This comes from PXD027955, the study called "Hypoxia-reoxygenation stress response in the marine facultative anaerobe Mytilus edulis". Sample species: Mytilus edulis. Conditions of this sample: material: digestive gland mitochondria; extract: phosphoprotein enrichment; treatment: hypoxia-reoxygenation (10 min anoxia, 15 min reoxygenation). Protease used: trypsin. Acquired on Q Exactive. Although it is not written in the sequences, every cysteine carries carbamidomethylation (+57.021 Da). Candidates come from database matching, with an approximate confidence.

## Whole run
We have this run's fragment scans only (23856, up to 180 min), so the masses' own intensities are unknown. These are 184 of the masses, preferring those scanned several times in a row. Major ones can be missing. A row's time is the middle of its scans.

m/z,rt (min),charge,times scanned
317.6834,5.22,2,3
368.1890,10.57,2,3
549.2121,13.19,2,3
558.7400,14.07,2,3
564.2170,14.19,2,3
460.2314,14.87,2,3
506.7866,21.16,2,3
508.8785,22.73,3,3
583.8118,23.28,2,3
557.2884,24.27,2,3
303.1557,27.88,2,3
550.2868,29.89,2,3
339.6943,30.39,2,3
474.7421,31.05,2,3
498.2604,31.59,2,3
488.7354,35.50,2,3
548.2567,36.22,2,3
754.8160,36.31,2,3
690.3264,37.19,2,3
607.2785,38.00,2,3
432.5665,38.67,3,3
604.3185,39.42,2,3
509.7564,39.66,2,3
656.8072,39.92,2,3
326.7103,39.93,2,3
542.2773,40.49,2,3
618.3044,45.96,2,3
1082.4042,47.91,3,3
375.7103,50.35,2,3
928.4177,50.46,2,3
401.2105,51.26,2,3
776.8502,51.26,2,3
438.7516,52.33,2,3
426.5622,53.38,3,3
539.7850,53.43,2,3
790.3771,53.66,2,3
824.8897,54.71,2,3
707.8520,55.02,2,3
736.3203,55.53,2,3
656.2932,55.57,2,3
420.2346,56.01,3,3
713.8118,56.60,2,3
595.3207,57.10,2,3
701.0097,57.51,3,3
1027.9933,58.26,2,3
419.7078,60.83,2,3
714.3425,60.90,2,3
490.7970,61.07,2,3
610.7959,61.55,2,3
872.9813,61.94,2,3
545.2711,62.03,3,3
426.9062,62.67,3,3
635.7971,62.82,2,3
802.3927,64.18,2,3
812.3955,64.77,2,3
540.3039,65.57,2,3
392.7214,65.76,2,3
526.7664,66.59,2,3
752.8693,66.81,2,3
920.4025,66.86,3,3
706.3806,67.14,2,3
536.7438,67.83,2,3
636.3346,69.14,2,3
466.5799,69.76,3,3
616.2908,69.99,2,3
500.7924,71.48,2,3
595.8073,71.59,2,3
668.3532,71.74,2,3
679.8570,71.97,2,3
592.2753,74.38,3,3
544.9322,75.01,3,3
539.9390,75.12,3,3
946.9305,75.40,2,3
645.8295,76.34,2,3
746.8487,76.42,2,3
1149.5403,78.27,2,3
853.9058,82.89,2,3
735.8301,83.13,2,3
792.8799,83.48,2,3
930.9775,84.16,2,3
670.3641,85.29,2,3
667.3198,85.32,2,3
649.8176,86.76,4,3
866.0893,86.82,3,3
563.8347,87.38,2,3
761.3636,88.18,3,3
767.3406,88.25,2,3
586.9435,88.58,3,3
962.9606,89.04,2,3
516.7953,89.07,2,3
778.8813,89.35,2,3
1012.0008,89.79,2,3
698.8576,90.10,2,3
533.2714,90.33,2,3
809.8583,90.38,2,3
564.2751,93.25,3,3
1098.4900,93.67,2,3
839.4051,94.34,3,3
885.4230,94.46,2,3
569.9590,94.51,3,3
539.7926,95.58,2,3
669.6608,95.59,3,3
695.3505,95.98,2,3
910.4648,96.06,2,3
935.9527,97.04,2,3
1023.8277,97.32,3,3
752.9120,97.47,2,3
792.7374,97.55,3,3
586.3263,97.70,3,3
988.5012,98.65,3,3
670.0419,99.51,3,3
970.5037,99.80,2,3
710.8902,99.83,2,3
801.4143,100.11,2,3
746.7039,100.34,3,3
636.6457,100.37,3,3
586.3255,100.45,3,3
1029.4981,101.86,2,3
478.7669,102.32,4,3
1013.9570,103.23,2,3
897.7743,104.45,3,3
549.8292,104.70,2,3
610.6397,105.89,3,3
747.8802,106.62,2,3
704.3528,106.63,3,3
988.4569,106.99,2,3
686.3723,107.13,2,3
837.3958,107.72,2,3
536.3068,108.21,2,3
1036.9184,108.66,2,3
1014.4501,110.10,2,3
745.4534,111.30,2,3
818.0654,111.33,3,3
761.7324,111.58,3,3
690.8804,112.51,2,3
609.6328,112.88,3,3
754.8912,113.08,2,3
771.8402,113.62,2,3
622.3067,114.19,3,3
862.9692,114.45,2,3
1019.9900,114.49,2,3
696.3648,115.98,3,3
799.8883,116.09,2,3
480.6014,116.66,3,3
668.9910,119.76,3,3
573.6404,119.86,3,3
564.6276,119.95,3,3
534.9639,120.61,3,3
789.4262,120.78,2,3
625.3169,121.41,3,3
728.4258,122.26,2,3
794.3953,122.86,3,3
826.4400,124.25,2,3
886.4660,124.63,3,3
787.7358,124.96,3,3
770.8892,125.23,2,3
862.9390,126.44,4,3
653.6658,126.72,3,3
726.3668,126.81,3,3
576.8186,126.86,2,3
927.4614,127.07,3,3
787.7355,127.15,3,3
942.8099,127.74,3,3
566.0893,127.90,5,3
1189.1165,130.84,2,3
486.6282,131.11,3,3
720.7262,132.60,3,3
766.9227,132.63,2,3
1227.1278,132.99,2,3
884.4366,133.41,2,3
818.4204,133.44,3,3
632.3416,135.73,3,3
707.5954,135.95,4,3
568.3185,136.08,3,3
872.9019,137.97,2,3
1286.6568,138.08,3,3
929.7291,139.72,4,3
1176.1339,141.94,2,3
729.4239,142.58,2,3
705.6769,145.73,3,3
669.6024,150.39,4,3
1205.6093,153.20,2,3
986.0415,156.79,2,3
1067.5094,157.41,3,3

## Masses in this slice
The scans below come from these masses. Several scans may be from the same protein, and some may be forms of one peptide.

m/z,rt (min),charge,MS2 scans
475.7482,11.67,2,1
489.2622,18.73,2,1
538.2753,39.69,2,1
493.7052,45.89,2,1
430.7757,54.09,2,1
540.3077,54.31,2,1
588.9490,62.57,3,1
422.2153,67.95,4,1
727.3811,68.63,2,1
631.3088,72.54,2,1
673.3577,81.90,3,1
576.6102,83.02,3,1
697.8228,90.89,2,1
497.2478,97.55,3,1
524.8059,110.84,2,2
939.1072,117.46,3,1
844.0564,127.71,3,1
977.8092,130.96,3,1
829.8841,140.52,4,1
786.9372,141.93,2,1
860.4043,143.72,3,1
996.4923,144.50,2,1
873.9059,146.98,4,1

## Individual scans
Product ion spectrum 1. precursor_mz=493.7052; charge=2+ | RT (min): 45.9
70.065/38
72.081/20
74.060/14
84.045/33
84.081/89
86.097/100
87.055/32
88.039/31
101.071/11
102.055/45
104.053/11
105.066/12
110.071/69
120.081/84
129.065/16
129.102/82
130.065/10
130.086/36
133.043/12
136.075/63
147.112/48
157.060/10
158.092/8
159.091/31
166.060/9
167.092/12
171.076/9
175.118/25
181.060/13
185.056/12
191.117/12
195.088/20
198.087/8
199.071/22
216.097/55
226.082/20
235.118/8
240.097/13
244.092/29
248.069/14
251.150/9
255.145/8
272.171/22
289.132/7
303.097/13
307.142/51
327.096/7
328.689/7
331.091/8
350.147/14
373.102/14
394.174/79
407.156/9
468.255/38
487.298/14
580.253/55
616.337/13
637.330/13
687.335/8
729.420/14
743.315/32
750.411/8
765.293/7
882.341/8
Marked peaks:
- y1 +K, 147.11
- y2 +C, 307.14
- y3 +S, 394.17
- y4 +W, 580.25
- y5 +Y, 743.32
- b2 +NE, 244.09
- b3 +Y, 407.16
- y1-H2O, 129.10
- y1-NH3, 130.09
- y2-H2O, 289.13
- b2-H2O, 226.08
- a1, 87.06
- a2, 216.10
- imm. E-H2O, 84.05
- imm. K-NH3, 84.08
- imm. E, 102.06
- imm. C(cam), 133.04
- imm. Y, 136.08
- imm. W, 159.09
Best match: NEYWSCK (prob. 99%)
Source protein: PDPR (MEDL_41293, A0A8S3T426)

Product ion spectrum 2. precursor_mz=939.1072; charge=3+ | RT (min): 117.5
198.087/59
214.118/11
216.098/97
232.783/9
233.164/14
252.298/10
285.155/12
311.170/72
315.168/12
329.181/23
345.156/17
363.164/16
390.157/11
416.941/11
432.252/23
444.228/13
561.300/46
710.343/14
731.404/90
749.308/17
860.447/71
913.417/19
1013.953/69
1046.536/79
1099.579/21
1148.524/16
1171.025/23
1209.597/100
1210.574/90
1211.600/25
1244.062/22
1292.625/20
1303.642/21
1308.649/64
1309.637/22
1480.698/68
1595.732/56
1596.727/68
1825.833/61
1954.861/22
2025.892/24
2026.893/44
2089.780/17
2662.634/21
Marked peaks:
- y3 +KER, 432.25
- y4 +E, 561.30
- y6 +GL, 731.40
- y7 +E, 860.45
- y8 +W, 1046.54
- y9 +Y, 1209.60
- y10 +V, 1308.65
- y12 +GD, 1480.70
- y13 +D, 1595.73
- y15 +TE, 1825.83
- y15++, 913.42
- y16 +E, 1954.86
- y17 +A, 2025.89
- y21++, 1244.06
- b2 +NT, 216.10
- b3 +I, 329.18
- b2-H2O, 198.09
- b3-H2O, 311.17
- NV internal, 214.12
- NVA internal, 285.16
- TNV internal, 315.17
- FTN-H2O internal, 345.16
- FTN internal, 363.16
- y13 isotope, 1596.73
- y17 isotope, 2026.89
Best match: NTIFTNVAETEDGDVYWEGLEKER (prob. 99%)
Source protein: phosphoenolpyruvate carboxykinase (GTP) (MEDL_62346, A0A8S3VAP4)

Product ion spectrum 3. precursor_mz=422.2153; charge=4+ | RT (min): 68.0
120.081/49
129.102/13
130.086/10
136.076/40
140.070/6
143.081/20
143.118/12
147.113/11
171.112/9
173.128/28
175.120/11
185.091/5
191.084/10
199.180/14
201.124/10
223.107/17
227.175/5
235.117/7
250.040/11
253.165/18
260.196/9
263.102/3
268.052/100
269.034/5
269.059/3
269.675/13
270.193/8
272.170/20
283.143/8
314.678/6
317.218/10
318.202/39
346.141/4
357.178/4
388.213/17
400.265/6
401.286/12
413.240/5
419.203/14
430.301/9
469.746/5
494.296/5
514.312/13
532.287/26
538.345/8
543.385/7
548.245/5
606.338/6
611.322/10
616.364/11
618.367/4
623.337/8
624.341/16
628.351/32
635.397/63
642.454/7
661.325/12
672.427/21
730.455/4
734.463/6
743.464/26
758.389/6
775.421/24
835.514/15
Marked peaks:
- y1 +R, 175.12
- y2 +P, 272.17
- y3 +K, 400.27
- y4 +N, 514.31
- y5 +N, 628.35
- y5++, 314.68
- y6 +F, 775.42
- y6++, 388.21
- y7++ +Y, 469.75
- b2 +IR, 270.19
- b4 +FD, 532.29
- b5 +E, 661.33
- y5-NH3, 611.32
- y6-NH3, 758.39
- b2-NH3, 253.17
- RFD internal, 419.20
- RFDE internal, 548.25
- imm. F, 120.08
- imm. Y, 136.08
Best match: IRFDESYFNNKPR (prob. 99%)
Source protein: PCME (MEDL_7284, A0A8S3QC97)

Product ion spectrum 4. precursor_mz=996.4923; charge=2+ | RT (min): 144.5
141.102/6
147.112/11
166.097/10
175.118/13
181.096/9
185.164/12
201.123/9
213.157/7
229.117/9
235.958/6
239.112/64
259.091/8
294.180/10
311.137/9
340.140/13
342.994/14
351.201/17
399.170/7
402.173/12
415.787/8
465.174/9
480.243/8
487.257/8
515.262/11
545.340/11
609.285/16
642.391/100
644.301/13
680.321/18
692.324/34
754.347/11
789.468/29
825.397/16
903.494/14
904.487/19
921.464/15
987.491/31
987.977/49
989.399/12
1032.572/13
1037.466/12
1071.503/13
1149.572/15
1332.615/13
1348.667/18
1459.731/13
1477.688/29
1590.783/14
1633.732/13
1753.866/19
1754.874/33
Marked peaks:
- y1 +K, 147.11
- y2 +F, 294.18
- y3 +G, 351.20
- y4 +E, 480.24
- y5 +E, 609.29
- y6 +A, 680.32
- y8 +QL, 921.46
- y10 +LD, 1149.57
- y12 +QA, 1348.67
- y14 +LE, 1590.78
- y15 +Y, 1753.87
- b2 +HT, 239.11
- b3 +Y, 402.17
- b4 +L, 515.26
- b5 +E, 644.30
- b9, 1071.50
- b6-H2O, 754.35
- prec-NH3++, 987.98
- LD-CO internal, 201.12
- LD internal, 229.12
- EE internal, 259.09
- y15 isotope, 1754.87
Best match: HTYLEQALDQLAEEGFK (prob. 99%)
Source protein: KCTD8_12_16 (MEDL_44680, A0A8S3TDT5)

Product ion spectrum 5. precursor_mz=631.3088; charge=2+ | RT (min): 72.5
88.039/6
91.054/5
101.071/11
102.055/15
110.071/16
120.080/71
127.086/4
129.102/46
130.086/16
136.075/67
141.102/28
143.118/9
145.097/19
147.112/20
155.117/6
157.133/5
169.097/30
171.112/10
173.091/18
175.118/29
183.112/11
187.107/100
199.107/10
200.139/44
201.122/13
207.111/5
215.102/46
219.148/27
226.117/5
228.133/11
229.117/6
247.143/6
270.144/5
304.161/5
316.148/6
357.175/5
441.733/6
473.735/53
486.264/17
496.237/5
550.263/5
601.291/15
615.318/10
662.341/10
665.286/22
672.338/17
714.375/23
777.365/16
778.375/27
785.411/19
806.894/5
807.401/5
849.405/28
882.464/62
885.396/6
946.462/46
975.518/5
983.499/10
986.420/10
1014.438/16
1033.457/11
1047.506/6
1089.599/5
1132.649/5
Marked peaks:
- y1 +R, 175.12
- y2 +E, 304.16
- y4 +M[Oxidation]V, 550.26
- y5 +D, 665.29
- y6 +L, 778.38
- y7 +A, 849.41
- y8 +P, 946.46
- y8++, 473.74
- y9 +T, 1047.51
- b2 +DV, 215.10
- b3 +T, 316.15
- y4-CH4SO, 486.26
- y5-CH4SO, 601.29
- y6-CH4SO, 714.38
- y7-CH4SO, 785.41
- y8-CH4SO, 882.46
- y8-CH4SO++, 441.73
- a1, 88.04
- a2, 187.11
- TPA internal, 270.14
- imm. E, 102.06
Best match: DVTPALDM[Oxidation]VER (prob. 99%)
Source protein: NPTN (MEDL_8792, A0A8S3QEV1)

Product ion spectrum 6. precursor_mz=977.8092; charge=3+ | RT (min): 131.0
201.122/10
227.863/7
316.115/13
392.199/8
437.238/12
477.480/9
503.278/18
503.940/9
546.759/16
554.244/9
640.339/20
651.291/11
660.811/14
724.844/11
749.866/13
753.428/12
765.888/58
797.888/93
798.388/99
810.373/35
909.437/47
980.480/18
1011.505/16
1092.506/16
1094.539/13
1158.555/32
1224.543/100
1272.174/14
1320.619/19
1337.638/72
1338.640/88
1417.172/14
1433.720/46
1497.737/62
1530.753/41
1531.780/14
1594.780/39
Marked peaks:
- y4, 503.28
- y5 +H, 640.34
- y6 +L, 753.43
- y8 +EE, 1011.51
- y9 +M[Oxidation], 1158.56
- y12 +PEI, 1497.74
- y13 +P, 1594.78
- y13++, 797.89
- y22++, 1320.62
- b6, 810.37
- b7 +V, 909.44
- b8 +A, 980.48
- b10 +ED, 1224.54
- b11 +L, 1337.64
- y9-CH4SO, 1094.54
- y12-CH4SO, 1433.72
- y13-CH4SO++, 765.89
- b9-NH3, 1092.51
- b9-NH3++, 546.76
- b11-NH3++, 660.81
- AED internal, 316.12
- LPPE internal, 437.24
- y13++ isotope, 798.39
- b11 isotope, 1338.64
Best match: KYFDQQVAEDLPPEIM[Oxidation]EELHNLEK (prob. 99%)
Source protein: phosphoenolpyruvate carboxykinase (GTP) (MEDL_62346, A0A8S3VAP4)

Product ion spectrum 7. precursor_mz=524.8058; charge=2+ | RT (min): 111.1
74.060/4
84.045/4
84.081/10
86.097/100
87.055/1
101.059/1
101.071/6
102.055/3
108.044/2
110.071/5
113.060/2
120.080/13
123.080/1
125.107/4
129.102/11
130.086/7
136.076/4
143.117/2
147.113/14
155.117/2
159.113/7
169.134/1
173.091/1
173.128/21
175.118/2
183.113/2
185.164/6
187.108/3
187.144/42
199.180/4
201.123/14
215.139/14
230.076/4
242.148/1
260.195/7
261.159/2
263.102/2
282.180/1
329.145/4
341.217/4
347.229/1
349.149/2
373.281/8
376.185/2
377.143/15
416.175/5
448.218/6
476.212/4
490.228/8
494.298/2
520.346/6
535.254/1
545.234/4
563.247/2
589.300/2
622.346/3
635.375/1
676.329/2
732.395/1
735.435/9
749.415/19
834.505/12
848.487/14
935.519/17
Marked peaks:
- y1 +K, 147.11
- y2 +I, 260.20
- y3 +I, 373.28
- y4 +F, 520.35
- y5 +D, 635.38
- y6 +N, 749.42
- y7 +V, 848.49
- y8 +S, 935.52
- b2 +LS, 201.12
- b6, 676.33
- y1-H2O, 129.10
- y1-NH3, 130.09
- y6-NH3, 732.40
- b2-H2O, 183.11
- b3-H2O, 282.18
- a2, 173.13
- SV-CO internal, 159.11
- SV internal, 187.11
- ND internal, 230.08
- FI internal, 261.16
- DF internal, 263.10
- VND internal, 329.15
- DFI internal, 376.19
- NDF internal, 377.14
- SVND internal, 416.18
- VNDF internal, 476.21
- NDFI internal, 490.23
- imm. K-NH3, 84.08
- imm. L/I, 86.10
- imm. N, 87.06
- imm. F, 120.08
Best match: LSVNDFIIK (prob. 99%)
Source protein: Acetyltransferase component of pyruvate dehydrogenase complex (MEDL_46351, A0A8S3TJ82)
Likely co-fragmented peptide: TLVIQFTVK, charge 2, m/z 524.82; its peaks: b2 215.14, y3 347.23, y4 494.30, y6 735.44, y7 834.51

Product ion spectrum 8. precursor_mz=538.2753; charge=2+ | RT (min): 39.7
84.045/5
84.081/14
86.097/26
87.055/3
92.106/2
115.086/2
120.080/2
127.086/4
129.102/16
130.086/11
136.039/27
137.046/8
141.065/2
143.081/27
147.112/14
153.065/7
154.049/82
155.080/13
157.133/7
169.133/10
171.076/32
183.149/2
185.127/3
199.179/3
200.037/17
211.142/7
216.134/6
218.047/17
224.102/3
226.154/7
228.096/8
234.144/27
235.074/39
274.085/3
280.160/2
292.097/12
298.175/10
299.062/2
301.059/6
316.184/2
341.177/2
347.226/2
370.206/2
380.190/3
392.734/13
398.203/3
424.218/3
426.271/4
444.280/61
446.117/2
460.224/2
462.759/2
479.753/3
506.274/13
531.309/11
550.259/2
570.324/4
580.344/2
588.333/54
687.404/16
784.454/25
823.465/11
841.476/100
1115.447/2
Marked peaks:
- y1 +K, 147.11
- y2 +S, 234.14
- y3 +L, 347.23
- y4 +P, 444.28
- y5 +S, 531.31
- y6 +G, 588.33
- y7 +V, 687.40
- y8 +P, 784.45
- y8++, 392.73
- y9 +G, 841.48
- b2 +SM[Oxidation], 235.07
- b3 +G, 292.10
- y1-H2O, 129.10
- y1-NH3, 130.09
- y2-H2O, 216.13
- y4-H2O, 426.27
- y6-H2O, 570.32
- y9-H2O, 823.47
- b2-CH4SO, 171.08
- b3-CH4SO, 228.10
- b3-H2O, 274.09
- b5-CH4SO, 424.22
- prec-CH4SO++, 506.27
- GP-CO internal, 127.09
- GP internal, 155.08
- PL-CO internal, 183.15
- PL internal, 211.14
- SPL internal, 298.18
- imm. K-NH3, 84.08
- imm. L/I, 86.10
Best match: SM[Oxidation]GPVGSPLSK (prob. 99%)
Source protein: phosphoenolpyruvate carboxykinase (GTP) (MEDL_62346, A0A8S3VAP4)

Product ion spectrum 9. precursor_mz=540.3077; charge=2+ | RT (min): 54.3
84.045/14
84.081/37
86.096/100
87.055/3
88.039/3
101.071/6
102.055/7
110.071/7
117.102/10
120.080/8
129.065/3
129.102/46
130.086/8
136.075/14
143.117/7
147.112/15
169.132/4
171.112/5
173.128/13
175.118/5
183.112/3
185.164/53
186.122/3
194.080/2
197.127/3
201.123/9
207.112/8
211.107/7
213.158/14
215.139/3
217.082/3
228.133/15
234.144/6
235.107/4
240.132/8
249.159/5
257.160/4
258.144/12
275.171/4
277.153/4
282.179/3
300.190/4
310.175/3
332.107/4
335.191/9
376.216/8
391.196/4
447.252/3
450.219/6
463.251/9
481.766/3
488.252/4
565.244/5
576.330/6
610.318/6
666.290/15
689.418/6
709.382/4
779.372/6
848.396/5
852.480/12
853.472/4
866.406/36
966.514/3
Marked peaks:
- y1 +K, 147.11
- y2 +Q, 275.17
- y3 +T, 376.22
- y4 +A, 447.25
- y5 +Y, 610.32
- y6 +V, 709.38
- y9 +GSL, 966.51
- b2 +LG, 171.11
- b3 +S, 258.14
- y1-H2O, 129.10
- y1-NH3, 130.09
- y2-H2O, 257.16
- b3-H2O, 240.13
- a2, 143.12
- SLVY internal, 463.25
- imm. Q-NH3, 84.05
- imm. K-NH3, 84.08
- imm. L/I, 86.10
- imm. Q, 101.07
- imm. Y, 136.08
Best match: LGSLVYATQK (prob. 99%)
Source protein: 4-hydroxy-2-oxoglutarate aldolase, mitochondrial (MEDL_10206, A0A8S3QIQ0)
Likely co-fragmented peptide: VISLTDDTSK, charge 2, m/z 539.78; its peaks: b2 213.16, y2 234.14, b3 300.19, y3 335.19, y4 450.22, y5 565.24, y6 666.29, y7 779.37, y8 866.41

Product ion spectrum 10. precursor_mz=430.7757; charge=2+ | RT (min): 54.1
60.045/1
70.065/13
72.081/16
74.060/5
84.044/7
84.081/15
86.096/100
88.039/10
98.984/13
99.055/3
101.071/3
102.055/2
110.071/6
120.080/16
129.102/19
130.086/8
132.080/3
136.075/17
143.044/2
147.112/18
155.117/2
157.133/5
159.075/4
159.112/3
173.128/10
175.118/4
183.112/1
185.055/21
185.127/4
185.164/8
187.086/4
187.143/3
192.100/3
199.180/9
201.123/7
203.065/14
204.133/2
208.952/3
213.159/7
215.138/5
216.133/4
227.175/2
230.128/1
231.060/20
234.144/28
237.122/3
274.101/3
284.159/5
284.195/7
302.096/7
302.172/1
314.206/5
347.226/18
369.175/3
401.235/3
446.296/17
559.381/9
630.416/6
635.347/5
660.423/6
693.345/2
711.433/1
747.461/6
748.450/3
Marked peaks:
- y1 +K, 147.11
- y2 +S, 234.14
- y3 +I, 347.23
- y4 +V, 446.30
- y5 +L, 559.38
- y6 +T, 660.42
- y7 +S, 747.46
- b2 +LS, 201.12
- b3 +T, 302.17
- y1-H2O, 129.10
- y1-NH3, 130.09
- y2-H2O, 216.13
- y4-NH3++, 215.14
- b2-H2O, 183.11
- b3-H2O, 284.16
- a2, 173.13
- LV-CO internal, 185.16
- LV internal, 213.16
- TLV internal, 314.21
- imm. S, 60.05
- imm. V, 72.08
- imm. T, 74.06
- imm. K-NH3, 84.08
- imm. L/I, 86.10
Best match: LSTLVISK (prob. 99%)
Source protein: NPTN (MEDL_8792, A0A8S3QEV1)

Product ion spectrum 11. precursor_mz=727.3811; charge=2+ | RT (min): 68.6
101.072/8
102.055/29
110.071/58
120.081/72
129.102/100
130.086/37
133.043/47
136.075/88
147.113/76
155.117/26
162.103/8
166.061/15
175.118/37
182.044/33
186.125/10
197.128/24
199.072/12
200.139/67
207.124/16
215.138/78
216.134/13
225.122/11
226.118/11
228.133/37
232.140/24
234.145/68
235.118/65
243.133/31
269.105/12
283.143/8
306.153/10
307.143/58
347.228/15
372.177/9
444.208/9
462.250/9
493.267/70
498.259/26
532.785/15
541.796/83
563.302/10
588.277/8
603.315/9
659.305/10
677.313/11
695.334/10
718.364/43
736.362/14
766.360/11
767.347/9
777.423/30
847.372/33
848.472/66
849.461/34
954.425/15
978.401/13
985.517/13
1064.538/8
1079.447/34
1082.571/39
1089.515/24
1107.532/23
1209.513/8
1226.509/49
Marked peaks:
- y1 +K, 147.11
- y2 +S, 234.15
- y3 +L, 347.23
- y4 +D, 462.25
- y5 +T, 563.30
- y7 +TL, 777.42
- y8 +A, 848.47
- y9 +H, 985.52
- y9++, 493.27
- y10 +P, 1082.57
- y10++, 541.80
- b2 +EL, 243.13
- b3 +E, 372.18
- b6 +PHA, 677.31
- b10, 1107.53
- y1-H2O, 129.10
- y1-NH3, 130.09
- y2-H2O, 216.13
- y10-H2O++, 532.79
- b2-H2O, 225.12
- b5-H2O, 588.28
- b6-H2O, 659.31
- b10-H2O, 1089.52
- a1, 102.06
- a2, 215.14
- prec-H2O++, 718.36
- PH-CO internal, 207.12
- PH internal, 235.12
- PHA internal, 306.15
- imm. H, 110.07
Best match: ELEPHATLTDLSK (prob. 99%)
Source protein: PCME (MEDL_7284, A0A8S3QC97)

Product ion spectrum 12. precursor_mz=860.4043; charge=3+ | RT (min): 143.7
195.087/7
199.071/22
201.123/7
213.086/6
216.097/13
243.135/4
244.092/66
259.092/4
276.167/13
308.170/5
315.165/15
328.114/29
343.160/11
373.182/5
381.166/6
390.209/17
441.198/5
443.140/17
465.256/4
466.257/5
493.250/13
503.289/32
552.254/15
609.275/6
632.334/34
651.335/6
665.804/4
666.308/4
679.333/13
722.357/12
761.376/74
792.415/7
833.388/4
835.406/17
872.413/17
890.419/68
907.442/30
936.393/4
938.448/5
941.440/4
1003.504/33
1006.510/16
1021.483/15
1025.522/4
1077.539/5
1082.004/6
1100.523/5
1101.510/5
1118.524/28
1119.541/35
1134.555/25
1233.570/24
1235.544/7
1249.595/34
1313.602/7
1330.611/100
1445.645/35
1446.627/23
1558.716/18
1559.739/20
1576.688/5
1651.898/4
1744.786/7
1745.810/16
Marked peaks:
- y2 +TR, 276.17
- y3 +N, 390.21
- y4 +L, 503.29
- y5 +E, 632.33
- y6 +E, 761.38
- y7 +E, 890.42
- y8 +L, 1003.50
- y9 +D, 1118.52
- y10 +D, 1233.57
- y11 +P, 1330.61
- y11++, 665.80
- y12 +D, 1445.65
- y13 +I, 1558.72
- y14 +W, 1744.79
- y15++ +H, 941.44
- b3 +N[Deamidated]GA, 244.09
- b4 +V, 343.16
- b9, 835.41
- b10 +W, 1021.48
- b11 +I, 1134.56
- b12 +D, 1249.60
- b15 +PDD, 1576.69
- y3-NH3, 373.18
- y7-H2O, 872.41
- y8-H2O++, 493.25
- y9-H2O, 1100.52
- y9-NH3, 1101.51
- y18-NH3++, 1082.00
- a3, 216.10
- a4, 315.17
- GH internal, 195.09
- DP internal, 213.09
- LE internal, 243.14
- EE internal, 259.09
- LGH internal, 308.17
- DPD internal, 328.11
- GHW internal, 381.17
- IDPD internal, 441.20
- DPDD internal, 443.14
- HWID internal, 552.25
- y11++ isotope, 666.31
Best match: N[Deamidated]GAVGQLGHWIDPDDLEEELNTR (prob. 95%)
Source protein: phosphoenolpyruvate carboxykinase (GTP) (MEDL_62346, A0A8S3VAP4)

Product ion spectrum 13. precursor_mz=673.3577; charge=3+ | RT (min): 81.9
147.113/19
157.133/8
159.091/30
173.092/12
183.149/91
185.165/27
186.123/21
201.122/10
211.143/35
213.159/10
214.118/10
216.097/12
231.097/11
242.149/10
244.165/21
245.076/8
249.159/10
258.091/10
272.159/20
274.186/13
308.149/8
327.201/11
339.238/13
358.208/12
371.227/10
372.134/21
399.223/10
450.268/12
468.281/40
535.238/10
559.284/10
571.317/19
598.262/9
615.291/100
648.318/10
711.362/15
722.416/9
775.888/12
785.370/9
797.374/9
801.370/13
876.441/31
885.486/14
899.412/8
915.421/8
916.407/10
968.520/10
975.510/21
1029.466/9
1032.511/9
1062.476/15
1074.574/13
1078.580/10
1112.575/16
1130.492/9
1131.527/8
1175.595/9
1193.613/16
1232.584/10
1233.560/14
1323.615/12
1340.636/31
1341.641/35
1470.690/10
Marked peaks:
- y1 +K, 147.11
- y2 +P, 244.17
- y3 +N, 358.21
- y5 +PC, 615.29
- y5++, 308.15
- y6 +W, 801.37
- y7 +N, 915.42
- y11, 1340.64
- b2 +PL, 211.14
- y5-NH3, 598.26
- y11-NH3, 1323.62
- a2, 183.15
- PLK internal, 339.24
- LKE internal, 371.23
- PCN internal, 372.13
- PLKE internal, 468.28
- imm. W, 159.09
- y11 isotope, 1341.64
Best match: PLPLKEPLTNNWPCNPK (prob. 99%)
Source protein: phosphoenolpyruvate carboxykinase (GTP) (MEDL_62346, A0A8S3VAP4)

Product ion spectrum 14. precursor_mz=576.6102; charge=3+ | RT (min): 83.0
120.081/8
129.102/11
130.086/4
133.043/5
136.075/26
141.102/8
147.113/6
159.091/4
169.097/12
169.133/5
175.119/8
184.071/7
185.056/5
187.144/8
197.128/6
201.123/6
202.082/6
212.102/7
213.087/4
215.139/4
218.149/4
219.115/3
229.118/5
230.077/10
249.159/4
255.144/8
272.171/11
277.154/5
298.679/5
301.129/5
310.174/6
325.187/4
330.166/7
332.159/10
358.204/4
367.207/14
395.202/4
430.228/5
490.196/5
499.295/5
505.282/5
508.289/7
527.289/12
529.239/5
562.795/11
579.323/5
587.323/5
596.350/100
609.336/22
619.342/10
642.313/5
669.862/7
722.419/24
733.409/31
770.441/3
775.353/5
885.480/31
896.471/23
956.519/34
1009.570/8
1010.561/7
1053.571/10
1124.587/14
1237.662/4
Marked peaks:
- y1 +R, 175.12
- y2 +P, 272.17
- y4 +NI, 499.30
- y5 +P, 596.35
- y5++, 298.68
- y6 +H, 733.41
- y6++, 367.21
- y7 +Y, 896.47
- y8++ +L, 505.28
- y9 +D, 1124.59
- y9++, 562.80
- y10 +L, 1237.66
- y10++, 619.34
- y11++ +T, 669.86
- b2 +ND, 230.08
- y2-NH3, 255.14
- y5-NH3, 579.32
- a2, 202.08
- TL-CO internal, 187.14
- TL-H2O internal, 197.13
- LD-CO internal, 201.12
- PN internal, 212.10
- TL internal, 215.14
- LD internal, 229.12
- LY-CO internal, 249.16
- LY internal, 277.15
- YH internal, 301.13
- PNI internal, 325.19
- TLD internal, 330.17
- DCTL internal, 490.20
- DLYH internal, 529.24
- imm. C(cam), 133.04
- imm. Y, 136.08
Best match: NDCTLDLYHPNIPR (prob. 99%)
Source protein: PCME (MEDL_7284, A0A8S3QC97)

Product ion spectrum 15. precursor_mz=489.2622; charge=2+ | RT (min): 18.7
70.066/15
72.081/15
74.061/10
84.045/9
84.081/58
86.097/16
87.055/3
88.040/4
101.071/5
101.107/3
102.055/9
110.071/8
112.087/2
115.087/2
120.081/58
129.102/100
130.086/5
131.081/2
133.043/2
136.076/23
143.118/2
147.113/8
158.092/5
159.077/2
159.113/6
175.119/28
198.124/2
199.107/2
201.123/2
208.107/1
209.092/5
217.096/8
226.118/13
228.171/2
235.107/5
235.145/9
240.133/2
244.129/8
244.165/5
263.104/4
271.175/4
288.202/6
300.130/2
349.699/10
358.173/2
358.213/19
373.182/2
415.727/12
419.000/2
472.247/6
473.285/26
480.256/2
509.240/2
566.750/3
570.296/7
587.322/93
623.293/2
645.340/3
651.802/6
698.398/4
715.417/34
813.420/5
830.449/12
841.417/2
Marked peaks:
- y1 +R, 175.12
- y2 +L, 288.20
- y4 +GQ, 473.29
- y5 +N, 587.32
- y6 +K, 715.42
- y6++, 358.21
- y7 +D, 830.45
- y7++, 415.73
- b2 +FD, 263.10
- y1-NH3, 158.09
- y2-NH3, 271.18
- y5-NH3, 570.30
- y6-NH3, 698.40
- y6-NH3++, 349.70
- y7-NH3, 813.42
- b3-H2O, 373.18
- a2, 235.11
- prec-H2O++, 480.26
- DK internal, 244.13
- NGQ internal, 300.13
- DKN internal, 358.17
- imm. Q-NH3, 84.05
- imm. K-NH3, 84.08
- imm. L/I, 86.10
- imm. N, 87.06
- imm. D, 88.04
- imm. Q, 101.07
- imm. K, 101.11
- imm. R-NH3, 112.09
- imm. F, 120.08
Best match: FDKNGQLR (prob. 99%)
Source protein: phosphoenolpyruvate carboxykinase (GTP) (MEDL_62346, A0A8S3VAP4)

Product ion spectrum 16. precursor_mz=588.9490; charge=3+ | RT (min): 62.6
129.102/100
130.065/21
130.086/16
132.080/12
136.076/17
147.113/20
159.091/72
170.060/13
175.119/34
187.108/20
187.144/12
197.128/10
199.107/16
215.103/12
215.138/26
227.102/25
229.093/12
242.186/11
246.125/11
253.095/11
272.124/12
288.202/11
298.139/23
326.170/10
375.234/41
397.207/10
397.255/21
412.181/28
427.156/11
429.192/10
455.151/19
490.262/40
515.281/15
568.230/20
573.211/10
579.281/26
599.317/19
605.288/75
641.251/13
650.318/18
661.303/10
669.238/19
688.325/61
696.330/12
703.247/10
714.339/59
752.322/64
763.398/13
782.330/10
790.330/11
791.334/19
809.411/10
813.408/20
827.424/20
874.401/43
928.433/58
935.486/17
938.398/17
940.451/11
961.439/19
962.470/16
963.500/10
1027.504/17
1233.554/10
Marked peaks:
- y1 +R, 175.12
- y2 +I, 288.20
- y3 +S, 375.23
- y4 +D, 490.26
- y5 +D, 605.29
- y6 +M[Oxidation], 752.32
- y7 +W, 938.40
- b2 +KI, 242.19
- b8, 827.42
- y6-CH4SO, 688.33
- y7-CH4SO, 874.40
- y8-CH4SO, 961.44
- y11-CH4SO, 1233.55
- b8-H2O, 809.41
- PEA internal, 298.14
- PEAN internal, 412.18
- imm. W, 159.09
Best match: KIPEANSSWM[Oxidation]DDSIR (prob. 90%)
Source protein: Acetyltransferase component of pyruvate dehydrogenase complex (MEDL_46351, A0A8S3TJ82)
Likely co-fragmented peptide: NNM[Oxidation]GGTFVDVDSDHIK, charge 3, m/z 588.93; its peaks: y1 147.11, b2 229.09, y3 397.26, y5 599.32, y6 714.34, y7 813.41, y8 928.43, y9 1027.50

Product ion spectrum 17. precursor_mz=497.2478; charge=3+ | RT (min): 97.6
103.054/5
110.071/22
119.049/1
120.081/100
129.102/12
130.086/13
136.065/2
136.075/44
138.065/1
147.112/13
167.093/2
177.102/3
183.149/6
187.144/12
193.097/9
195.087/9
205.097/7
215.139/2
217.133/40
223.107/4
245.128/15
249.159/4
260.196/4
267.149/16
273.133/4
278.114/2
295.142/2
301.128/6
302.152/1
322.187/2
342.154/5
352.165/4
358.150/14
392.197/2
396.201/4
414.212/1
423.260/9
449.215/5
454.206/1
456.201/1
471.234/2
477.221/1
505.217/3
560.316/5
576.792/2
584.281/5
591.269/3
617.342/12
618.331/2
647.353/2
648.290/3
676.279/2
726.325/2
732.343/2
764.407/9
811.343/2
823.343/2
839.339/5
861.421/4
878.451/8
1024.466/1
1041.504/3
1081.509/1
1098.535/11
Marked peaks:
- y1 +K, 147.11
- y2 +L, 260.20
- y3 +Y, 423.26
- y4 +H, 560.32
- y5 +G, 617.34
- y6 +F, 764.41
- y7 +N, 878.45
- y8 +Y, 1041.50
- y9 +G, 1098.54
- b2 +PF, 245.13
- b3 +F, 392.20
- b4 +G, 449.22
- b6 +YN, 726.33
- y1-H2O, 129.10
- y1-NH3, 130.09
- y7-NH3, 861.42
- y9-NH3, 1081.51
- a2, 217.13
- GH-CO internal, 167.09
- FG-CO internal, 177.10
- GH internal, 195.09
- FG internal, 205.10
- FF-CO internal, 267.15
- HY-CO internal, 273.13
- YN internal, 278.11
- FF internal, 295.14
- HY internal, 301.13
- FGH internal, 342.15
- FFG internal, 352.17
- GHY internal, 358.15
- HYL internal, 414.21
- NFGH internal, 456.20
- GHYL internal, 471.23
- FGHY internal, 505.22
- imm. H, 110.07
- imm. F, 120.08
- imm. Y, 136.08
Best match: PFFGYNFGHYLK (prob. 99%)
Source protein: phosphoenolpyruvate carboxykinase (GTP) (MEDL_62346, A0A8S3VAP4)

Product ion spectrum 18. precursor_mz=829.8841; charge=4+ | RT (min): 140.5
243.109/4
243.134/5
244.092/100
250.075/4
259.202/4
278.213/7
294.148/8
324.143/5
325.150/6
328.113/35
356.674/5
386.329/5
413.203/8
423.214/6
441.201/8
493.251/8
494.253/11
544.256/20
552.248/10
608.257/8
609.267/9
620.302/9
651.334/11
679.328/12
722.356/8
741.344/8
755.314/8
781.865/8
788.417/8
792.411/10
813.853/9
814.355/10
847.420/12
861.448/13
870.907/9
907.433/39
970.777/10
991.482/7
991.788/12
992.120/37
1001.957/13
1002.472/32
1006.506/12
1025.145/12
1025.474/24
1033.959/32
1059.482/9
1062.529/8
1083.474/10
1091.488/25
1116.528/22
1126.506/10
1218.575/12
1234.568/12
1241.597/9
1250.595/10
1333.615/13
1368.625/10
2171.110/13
Marked peaks:
- y2 +M[Oxidation]K, 294.15
- y5 +PGC, 608.26
- y6 +F, 755.31
- y9 +NTR, 1126.51
- y10++ +L, 620.30
- y11 +E, 1368.63
- y13++ +EE, 813.85
- y17++, 1033.96
- y18++ +D, 1091.49
- y25+++, 991.79
- b3 +N[Deamidated]GA, 244.09
- y5-CH4SO, 544.26
- y7-CH4SO, 847.42
- y13-CH4SO++, 781.87
- y17-CH4SO++, 1001.96
- y18-CH4SO++, 1059.48
- b4-H2O, 325.15
- DPD internal, 328.11
- LGHW internal, 494.25
- y13++ isotope, 814.36
- y25+++ isotope, 992.12
Best match: N[Deamidated]GAVGQLGHWIDPDDLEEELNTRFPGCM[Oxidation]K with an M+1 precursor (prob. 85%)
Source protein: phosphoenolpyruvate carboxykinase (GTP) (MEDL_62346, A0A8S3VAP4)

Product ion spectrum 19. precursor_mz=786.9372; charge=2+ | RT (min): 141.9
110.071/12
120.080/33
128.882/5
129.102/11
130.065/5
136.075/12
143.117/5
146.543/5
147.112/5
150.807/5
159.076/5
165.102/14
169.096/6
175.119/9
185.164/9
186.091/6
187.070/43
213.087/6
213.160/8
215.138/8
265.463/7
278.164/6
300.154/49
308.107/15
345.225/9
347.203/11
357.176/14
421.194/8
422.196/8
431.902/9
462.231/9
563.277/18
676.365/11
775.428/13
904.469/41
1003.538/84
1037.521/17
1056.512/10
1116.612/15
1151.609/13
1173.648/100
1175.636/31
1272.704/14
Marked peaks:
- y1 +R, 175.12
- y3 +TA, 347.20
- y4 +D, 462.23
- y5 +T, 563.28
- y6 +L, 676.37
- y7 +V, 775.43
- y8 +E, 904.47
- y9 +V, 1003.54
- y10 +I, 1116.61
- y11 +G, 1173.65
- y12 +V, 1272.70
- b2 +GE, 187.07
- b3 +L, 300.15
- a2, 159.08
- LV-CO internal, 185.16
- LV internal, 213.16
- LT internal, 215.14
Best match: GELVGIVEVLTDTAR with an M+1 precursor (prob. 99%)
Source protein: lysophospholipase (MEDL_19568, A0A8S3REG6)

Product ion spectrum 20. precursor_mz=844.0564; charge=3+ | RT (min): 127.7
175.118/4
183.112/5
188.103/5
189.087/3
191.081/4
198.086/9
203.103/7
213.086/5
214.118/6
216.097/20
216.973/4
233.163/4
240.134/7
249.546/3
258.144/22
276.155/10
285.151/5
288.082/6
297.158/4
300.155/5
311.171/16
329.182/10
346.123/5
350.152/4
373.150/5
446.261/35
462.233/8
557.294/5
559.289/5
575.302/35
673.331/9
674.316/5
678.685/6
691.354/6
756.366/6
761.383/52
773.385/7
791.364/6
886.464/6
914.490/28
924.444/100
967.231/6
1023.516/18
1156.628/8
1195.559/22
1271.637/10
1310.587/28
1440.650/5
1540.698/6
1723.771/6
Compared with scan 2, the neutral mass is about 285.15 Da lighter. Shared peaks include scan 2's b2 and b3. Shifted by that mass: scan 2's y4 to 276.16 (y2 here), y6 to 446.26 (y4 here), y7 to 575.30 (y5 here), y8 to 761.38 (y6 here), y9 to 924.44 (y7 here).
Marked peaks:
- y2 +EK, 276.16
- y4 +GL, 446.26
- y5 +E, 575.30
- y6 +W, 761.38
- y7 +Y, 924.44
- y8 +V, 1023.52
- y10 +GD, 1195.56
- y11 +D, 1310.59
- y13 +TE, 1540.70
- b2 +NT, 216.10
- b3 +I, 329.18
- y2-H2O, 258.14
- y5-H2O, 557.29
- b2-H2O, 198.09
- b3-H2O, 311.17
- b5-H2O, 559.29
- b6-H2O, 673.33
- b6-NH3, 674.32
- b7-NH3, 773.39
- a2, 188.10
- NV internal, 214.12
- DGD internal, 288.08
- VAE internal, 300.16
- TED internal, 346.12
- YW internal, 350.15
- WEG internal, 373.15
- FTNV internal, 462.23
Best match: NTIFTNVAETEDGDVYWEGLEK (prob. 99%)
Source protein: phosphoenolpyruvate carboxykinase (GTP) (MEDL_62346, A0A8S3VAP4)

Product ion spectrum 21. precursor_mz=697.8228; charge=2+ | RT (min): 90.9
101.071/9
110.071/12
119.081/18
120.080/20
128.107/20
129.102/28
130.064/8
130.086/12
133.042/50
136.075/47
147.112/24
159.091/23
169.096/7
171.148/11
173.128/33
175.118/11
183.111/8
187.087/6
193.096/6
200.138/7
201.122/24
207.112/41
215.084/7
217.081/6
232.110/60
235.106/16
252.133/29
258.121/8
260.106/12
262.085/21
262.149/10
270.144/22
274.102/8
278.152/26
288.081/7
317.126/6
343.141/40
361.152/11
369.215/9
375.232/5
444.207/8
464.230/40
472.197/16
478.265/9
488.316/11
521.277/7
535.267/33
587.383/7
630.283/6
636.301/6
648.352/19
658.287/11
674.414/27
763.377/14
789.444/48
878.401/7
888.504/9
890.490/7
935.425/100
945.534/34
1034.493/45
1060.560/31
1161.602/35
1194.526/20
Marked peaks:
- y1 +K, 147.11
- y2 +M, 278.15
- y3 +W, 464.23
- y4 +A, 535.27
- y5 +I, 648.35
- y6 +D, 763.38
- y7 +D, 878.40
- y8 +G, 935.43
- y9 +V, 1034.49
- y10 +C, 1194.53
- b2 +VT, 201.12
- b3 +C, 361.15
- y1-H2O, 129.10
- y1-NH3, 130.09
- b2-H2O, 183.11
- b3-H2O, 343.14
- a2, 173.13
- GDD internal, 288.08
- CVG internal, 317.13
- imm. C(cam), 133.04
- imm. W, 159.09
Best match: VTCVGDDIAWMK (prob. 99%)
Source protein: phosphoenolpyruvate carboxykinase (GTP) (MEDL_62346, A0A8S3VAP4)

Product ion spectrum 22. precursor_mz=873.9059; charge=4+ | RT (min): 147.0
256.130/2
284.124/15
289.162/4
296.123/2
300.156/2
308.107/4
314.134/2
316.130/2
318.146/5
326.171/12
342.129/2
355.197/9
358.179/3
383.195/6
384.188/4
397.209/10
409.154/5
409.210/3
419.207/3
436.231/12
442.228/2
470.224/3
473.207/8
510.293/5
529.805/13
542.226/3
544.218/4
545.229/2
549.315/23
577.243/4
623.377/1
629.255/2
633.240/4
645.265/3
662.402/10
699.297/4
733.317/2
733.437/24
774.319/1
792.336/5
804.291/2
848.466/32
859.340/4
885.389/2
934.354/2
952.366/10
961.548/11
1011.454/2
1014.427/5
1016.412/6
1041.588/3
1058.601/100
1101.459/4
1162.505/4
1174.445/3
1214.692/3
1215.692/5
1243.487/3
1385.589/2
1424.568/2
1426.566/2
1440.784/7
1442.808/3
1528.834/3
Marked peaks:
- y3 +GGR, 289.16
- y4 +F, 436.23
- y5 +I, 549.32
- y6 +I, 662.40
- y7 +A, 733.44
- y8 +D, 848.47
- y9 +I, 961.55
- y10 +P, 1058.60
- y10++, 529.81
- y12 +GV, 1214.69
- y14 +PE, 1440.78
- b2 +FC, 308.11
- b3 +T, 409.15
- b5 +PA, 577.24
- b7 +SQ, 792.34
- b8 +C, 952.37
- b10 +PI, 1162.51
- b12 +M[Oxidation]D, 1424.57
- y4-NH3, 419.21
- b7-H2O, 774.32
- b8-H2O, 934.35
- PAS internal, 256.13
- PEG internal, 284.12
- ESP-H2O internal, 296.12
- IDA internal, 300.16
- ESP internal, 314.13
- EW internal, 316.13
- PID internal, 326.17
- DPE internal, 342.13
- PIM[Oxidation] internal, 358.18
- PEGV internal, 383.20
- PASQ internal, 384.19
- PIDA internal, 397.21
- PIM[Oxidation]D internal, 473.21
- PIDAI internal, 510.29
- PEWE internal, 542.23
- PASQC internal, 544.22
- PIDAII internal, 623.38
- PEWES internal, 629.26
- y12 isotope, 1215.69
Best match: FCTPASQCPIM[Oxidation]DPEWESPEGVPIDAIIFGGR (prob. 99%)
Source protein: phosphoenolpyruvate carboxykinase (GTP) (MEDL_62346, A0A8S3VAP4)

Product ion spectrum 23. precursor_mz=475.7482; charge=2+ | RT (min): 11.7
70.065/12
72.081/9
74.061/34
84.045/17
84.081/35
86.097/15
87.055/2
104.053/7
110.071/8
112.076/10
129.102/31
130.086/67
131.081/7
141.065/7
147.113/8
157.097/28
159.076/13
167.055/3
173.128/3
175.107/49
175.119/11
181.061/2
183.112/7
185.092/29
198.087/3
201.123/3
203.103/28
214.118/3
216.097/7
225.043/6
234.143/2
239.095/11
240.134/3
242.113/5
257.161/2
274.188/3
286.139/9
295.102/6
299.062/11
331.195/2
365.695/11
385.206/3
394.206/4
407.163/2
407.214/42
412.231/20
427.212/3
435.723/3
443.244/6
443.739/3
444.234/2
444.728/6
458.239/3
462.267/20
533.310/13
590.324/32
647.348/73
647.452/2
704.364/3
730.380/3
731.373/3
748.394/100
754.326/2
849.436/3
Marked peaks:
- y1 +R, 175.12
- y2 +V, 274.19
- y4 +ST, 462.27
- y5 +A, 533.31
- y6 +G, 590.32
- y7 +G, 647.35
- y8 +T, 748.39
- y9 +T, 849.44
- b2 +TT, 203.10
- y2-NH3, 257.16
- y8-H2O, 730.38
- y8-NH3, 731.37
- y8-H2O++, 365.70
- b2-H2O, 185.09
- b3-H2O, 286.14
- a1, 74.06
- a2, 175.11
- TG-CO internal, 131.08
- TG-H2O internal, 141.07
- TG internal, 159.08
- TV-CO internal, 173.13
- TV-H2O internal, 183.11
- TGG-H2O internal, 198.09
- TV internal, 201.12
- TGG internal, 216.10
- imm. V, 72.08
Best match: TTTGGASTVR (prob. 99%)
Source protein: Uncharacterized protein (MEDL_17939, A0A8S3R9C1)

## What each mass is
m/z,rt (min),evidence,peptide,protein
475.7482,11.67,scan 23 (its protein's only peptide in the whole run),TTTGGASTVR,Uncharacterized protein (A0A8S3R9C1) (rests on one peptide)
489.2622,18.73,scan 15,FDKNGQLR,phosphoenolpyruvate carboxykinase (GTP) (A0A8S3VAP4)
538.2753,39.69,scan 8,SM[Oxidation]GPVGSPLSK,phosphoenolpyruvate carboxykinase (GTP) (A0A8S3VAP4)
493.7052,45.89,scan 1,NEYWSCK,PDPR (A0A8S3T426)
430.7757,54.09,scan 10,LSTLVISK,NPTN (A0A8S3QEV1)
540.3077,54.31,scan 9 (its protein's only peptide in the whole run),LGSLVYATQK,"4-hydroxy-2-oxoglutarate aldolase, mitochondrial (A0A8S3QIQ0) (rests on one peptide)"
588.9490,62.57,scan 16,KIPEANSSWM[Oxidation]DDSIR,Acetyltransferase component of pyruvate dehydrogenase complex (A0A8S3TJ82)
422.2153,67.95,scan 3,IRFDESYFNNKPR,PCME (A0A8S3QC97)
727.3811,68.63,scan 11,ELEPHATLTDLSK,PCME (A0A8S3QC97)
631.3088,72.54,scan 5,DVTPALDM[Oxidation]VER,NPTN (A0A8S3QEV1)
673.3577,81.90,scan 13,PLPLKEPLTNNWPCNPK,phosphoenolpyruvate carboxykinase (GTP) (A0A8S3VAP4)
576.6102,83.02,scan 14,NDCTLDLYHPNIPR,PCME (A0A8S3QC97)
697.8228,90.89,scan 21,VTCVGDDIAWMK,phosphoenolpyruvate carboxykinase (GTP) (A0A8S3VAP4)
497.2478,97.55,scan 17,PFFGYNFGHYLK,phosphoenolpyruvate carboxykinase (GTP) (A0A8S3VAP4)
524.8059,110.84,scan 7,LSVNDFIIK,Acetyltransferase component of pyruvate dehydrogenase complex (A0A8S3TJ82)
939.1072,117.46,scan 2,NTIFTNVAETEDGDVYWEGLEKER,phosphoenolpyruvate carboxykinase (GTP) (A0A8S3VAP4)
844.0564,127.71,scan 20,NTIFTNVAETEDGDVYWEGLEK,phosphoenolpyruvate carboxykinase (GTP) (A0A8S3VAP4)
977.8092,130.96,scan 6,KYFDQQVAEDLPPEIM[Oxidation]EELHNLEK,phosphoenolpyruvate carboxykinase (GTP) (A0A8S3VAP4)
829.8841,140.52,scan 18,N[Deamidated]GAVGQLGHWIDPDDLEEELNTRFPGCM[Oxidation]K with an M+1 precursor,phosphoenolpyruvate carboxykinase (GTP) (A0A8S3VAP4)
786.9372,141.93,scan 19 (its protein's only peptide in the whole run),GELVGIVEVLTDTAR with an M+1 precursor,lysophospholipase (A0A8S3REG6) (rests on one peptide)
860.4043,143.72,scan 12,N[Deamidated]GAVGQLGHWIDPDDLEEELNTR,phosphoenolpyruvate carboxykinase (GTP) (A0A8S3VAP4)
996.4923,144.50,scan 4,HTYLEQALDQLAEEGFK,KCTD8_12_16 (A0A8S3TDT5)
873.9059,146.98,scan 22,FCTPASQCPIM[Oxidation]DPEWESPEGVPIDAIIFGGR,phosphoenolpyruvate carboxykinase (GTP) (A0A8S3VAP4)

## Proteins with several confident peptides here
- Scans 2, 6, 8, 12, 13, 15, 17, 18, 20, 21 and 22: 11 peptides of phosphoenolpyruvate carboxykinase (GTP) (MEDL_62346, A0A8S3VAP4). These scans cover residues 141-169, 179-189, 233-249, 339-358, 388-411, 441-471, 519-530 and 630-653 of its 659 residues.
- Scans 3, 11 and 14: 3 peptides of PCME (MEDL_7284, A0A8S3QC97). These scans cover residues 128-141, 257-269 and 391-403 of its 547 residues.
- Scans 5 and 10: 2 peptides of NPTN (MEDL_8792, A0A8S3QEV1). These scans cover residues 29-36 and 108-118 of its 226 residues.
- Scans 7 and 16: 2 peptides of Acetyltransferase component of pyruvate dehydrogenase complex (MEDL_46351, A0A8S3TJ82). These scans cover residues 326-334 and 342-356 of its 495 residues.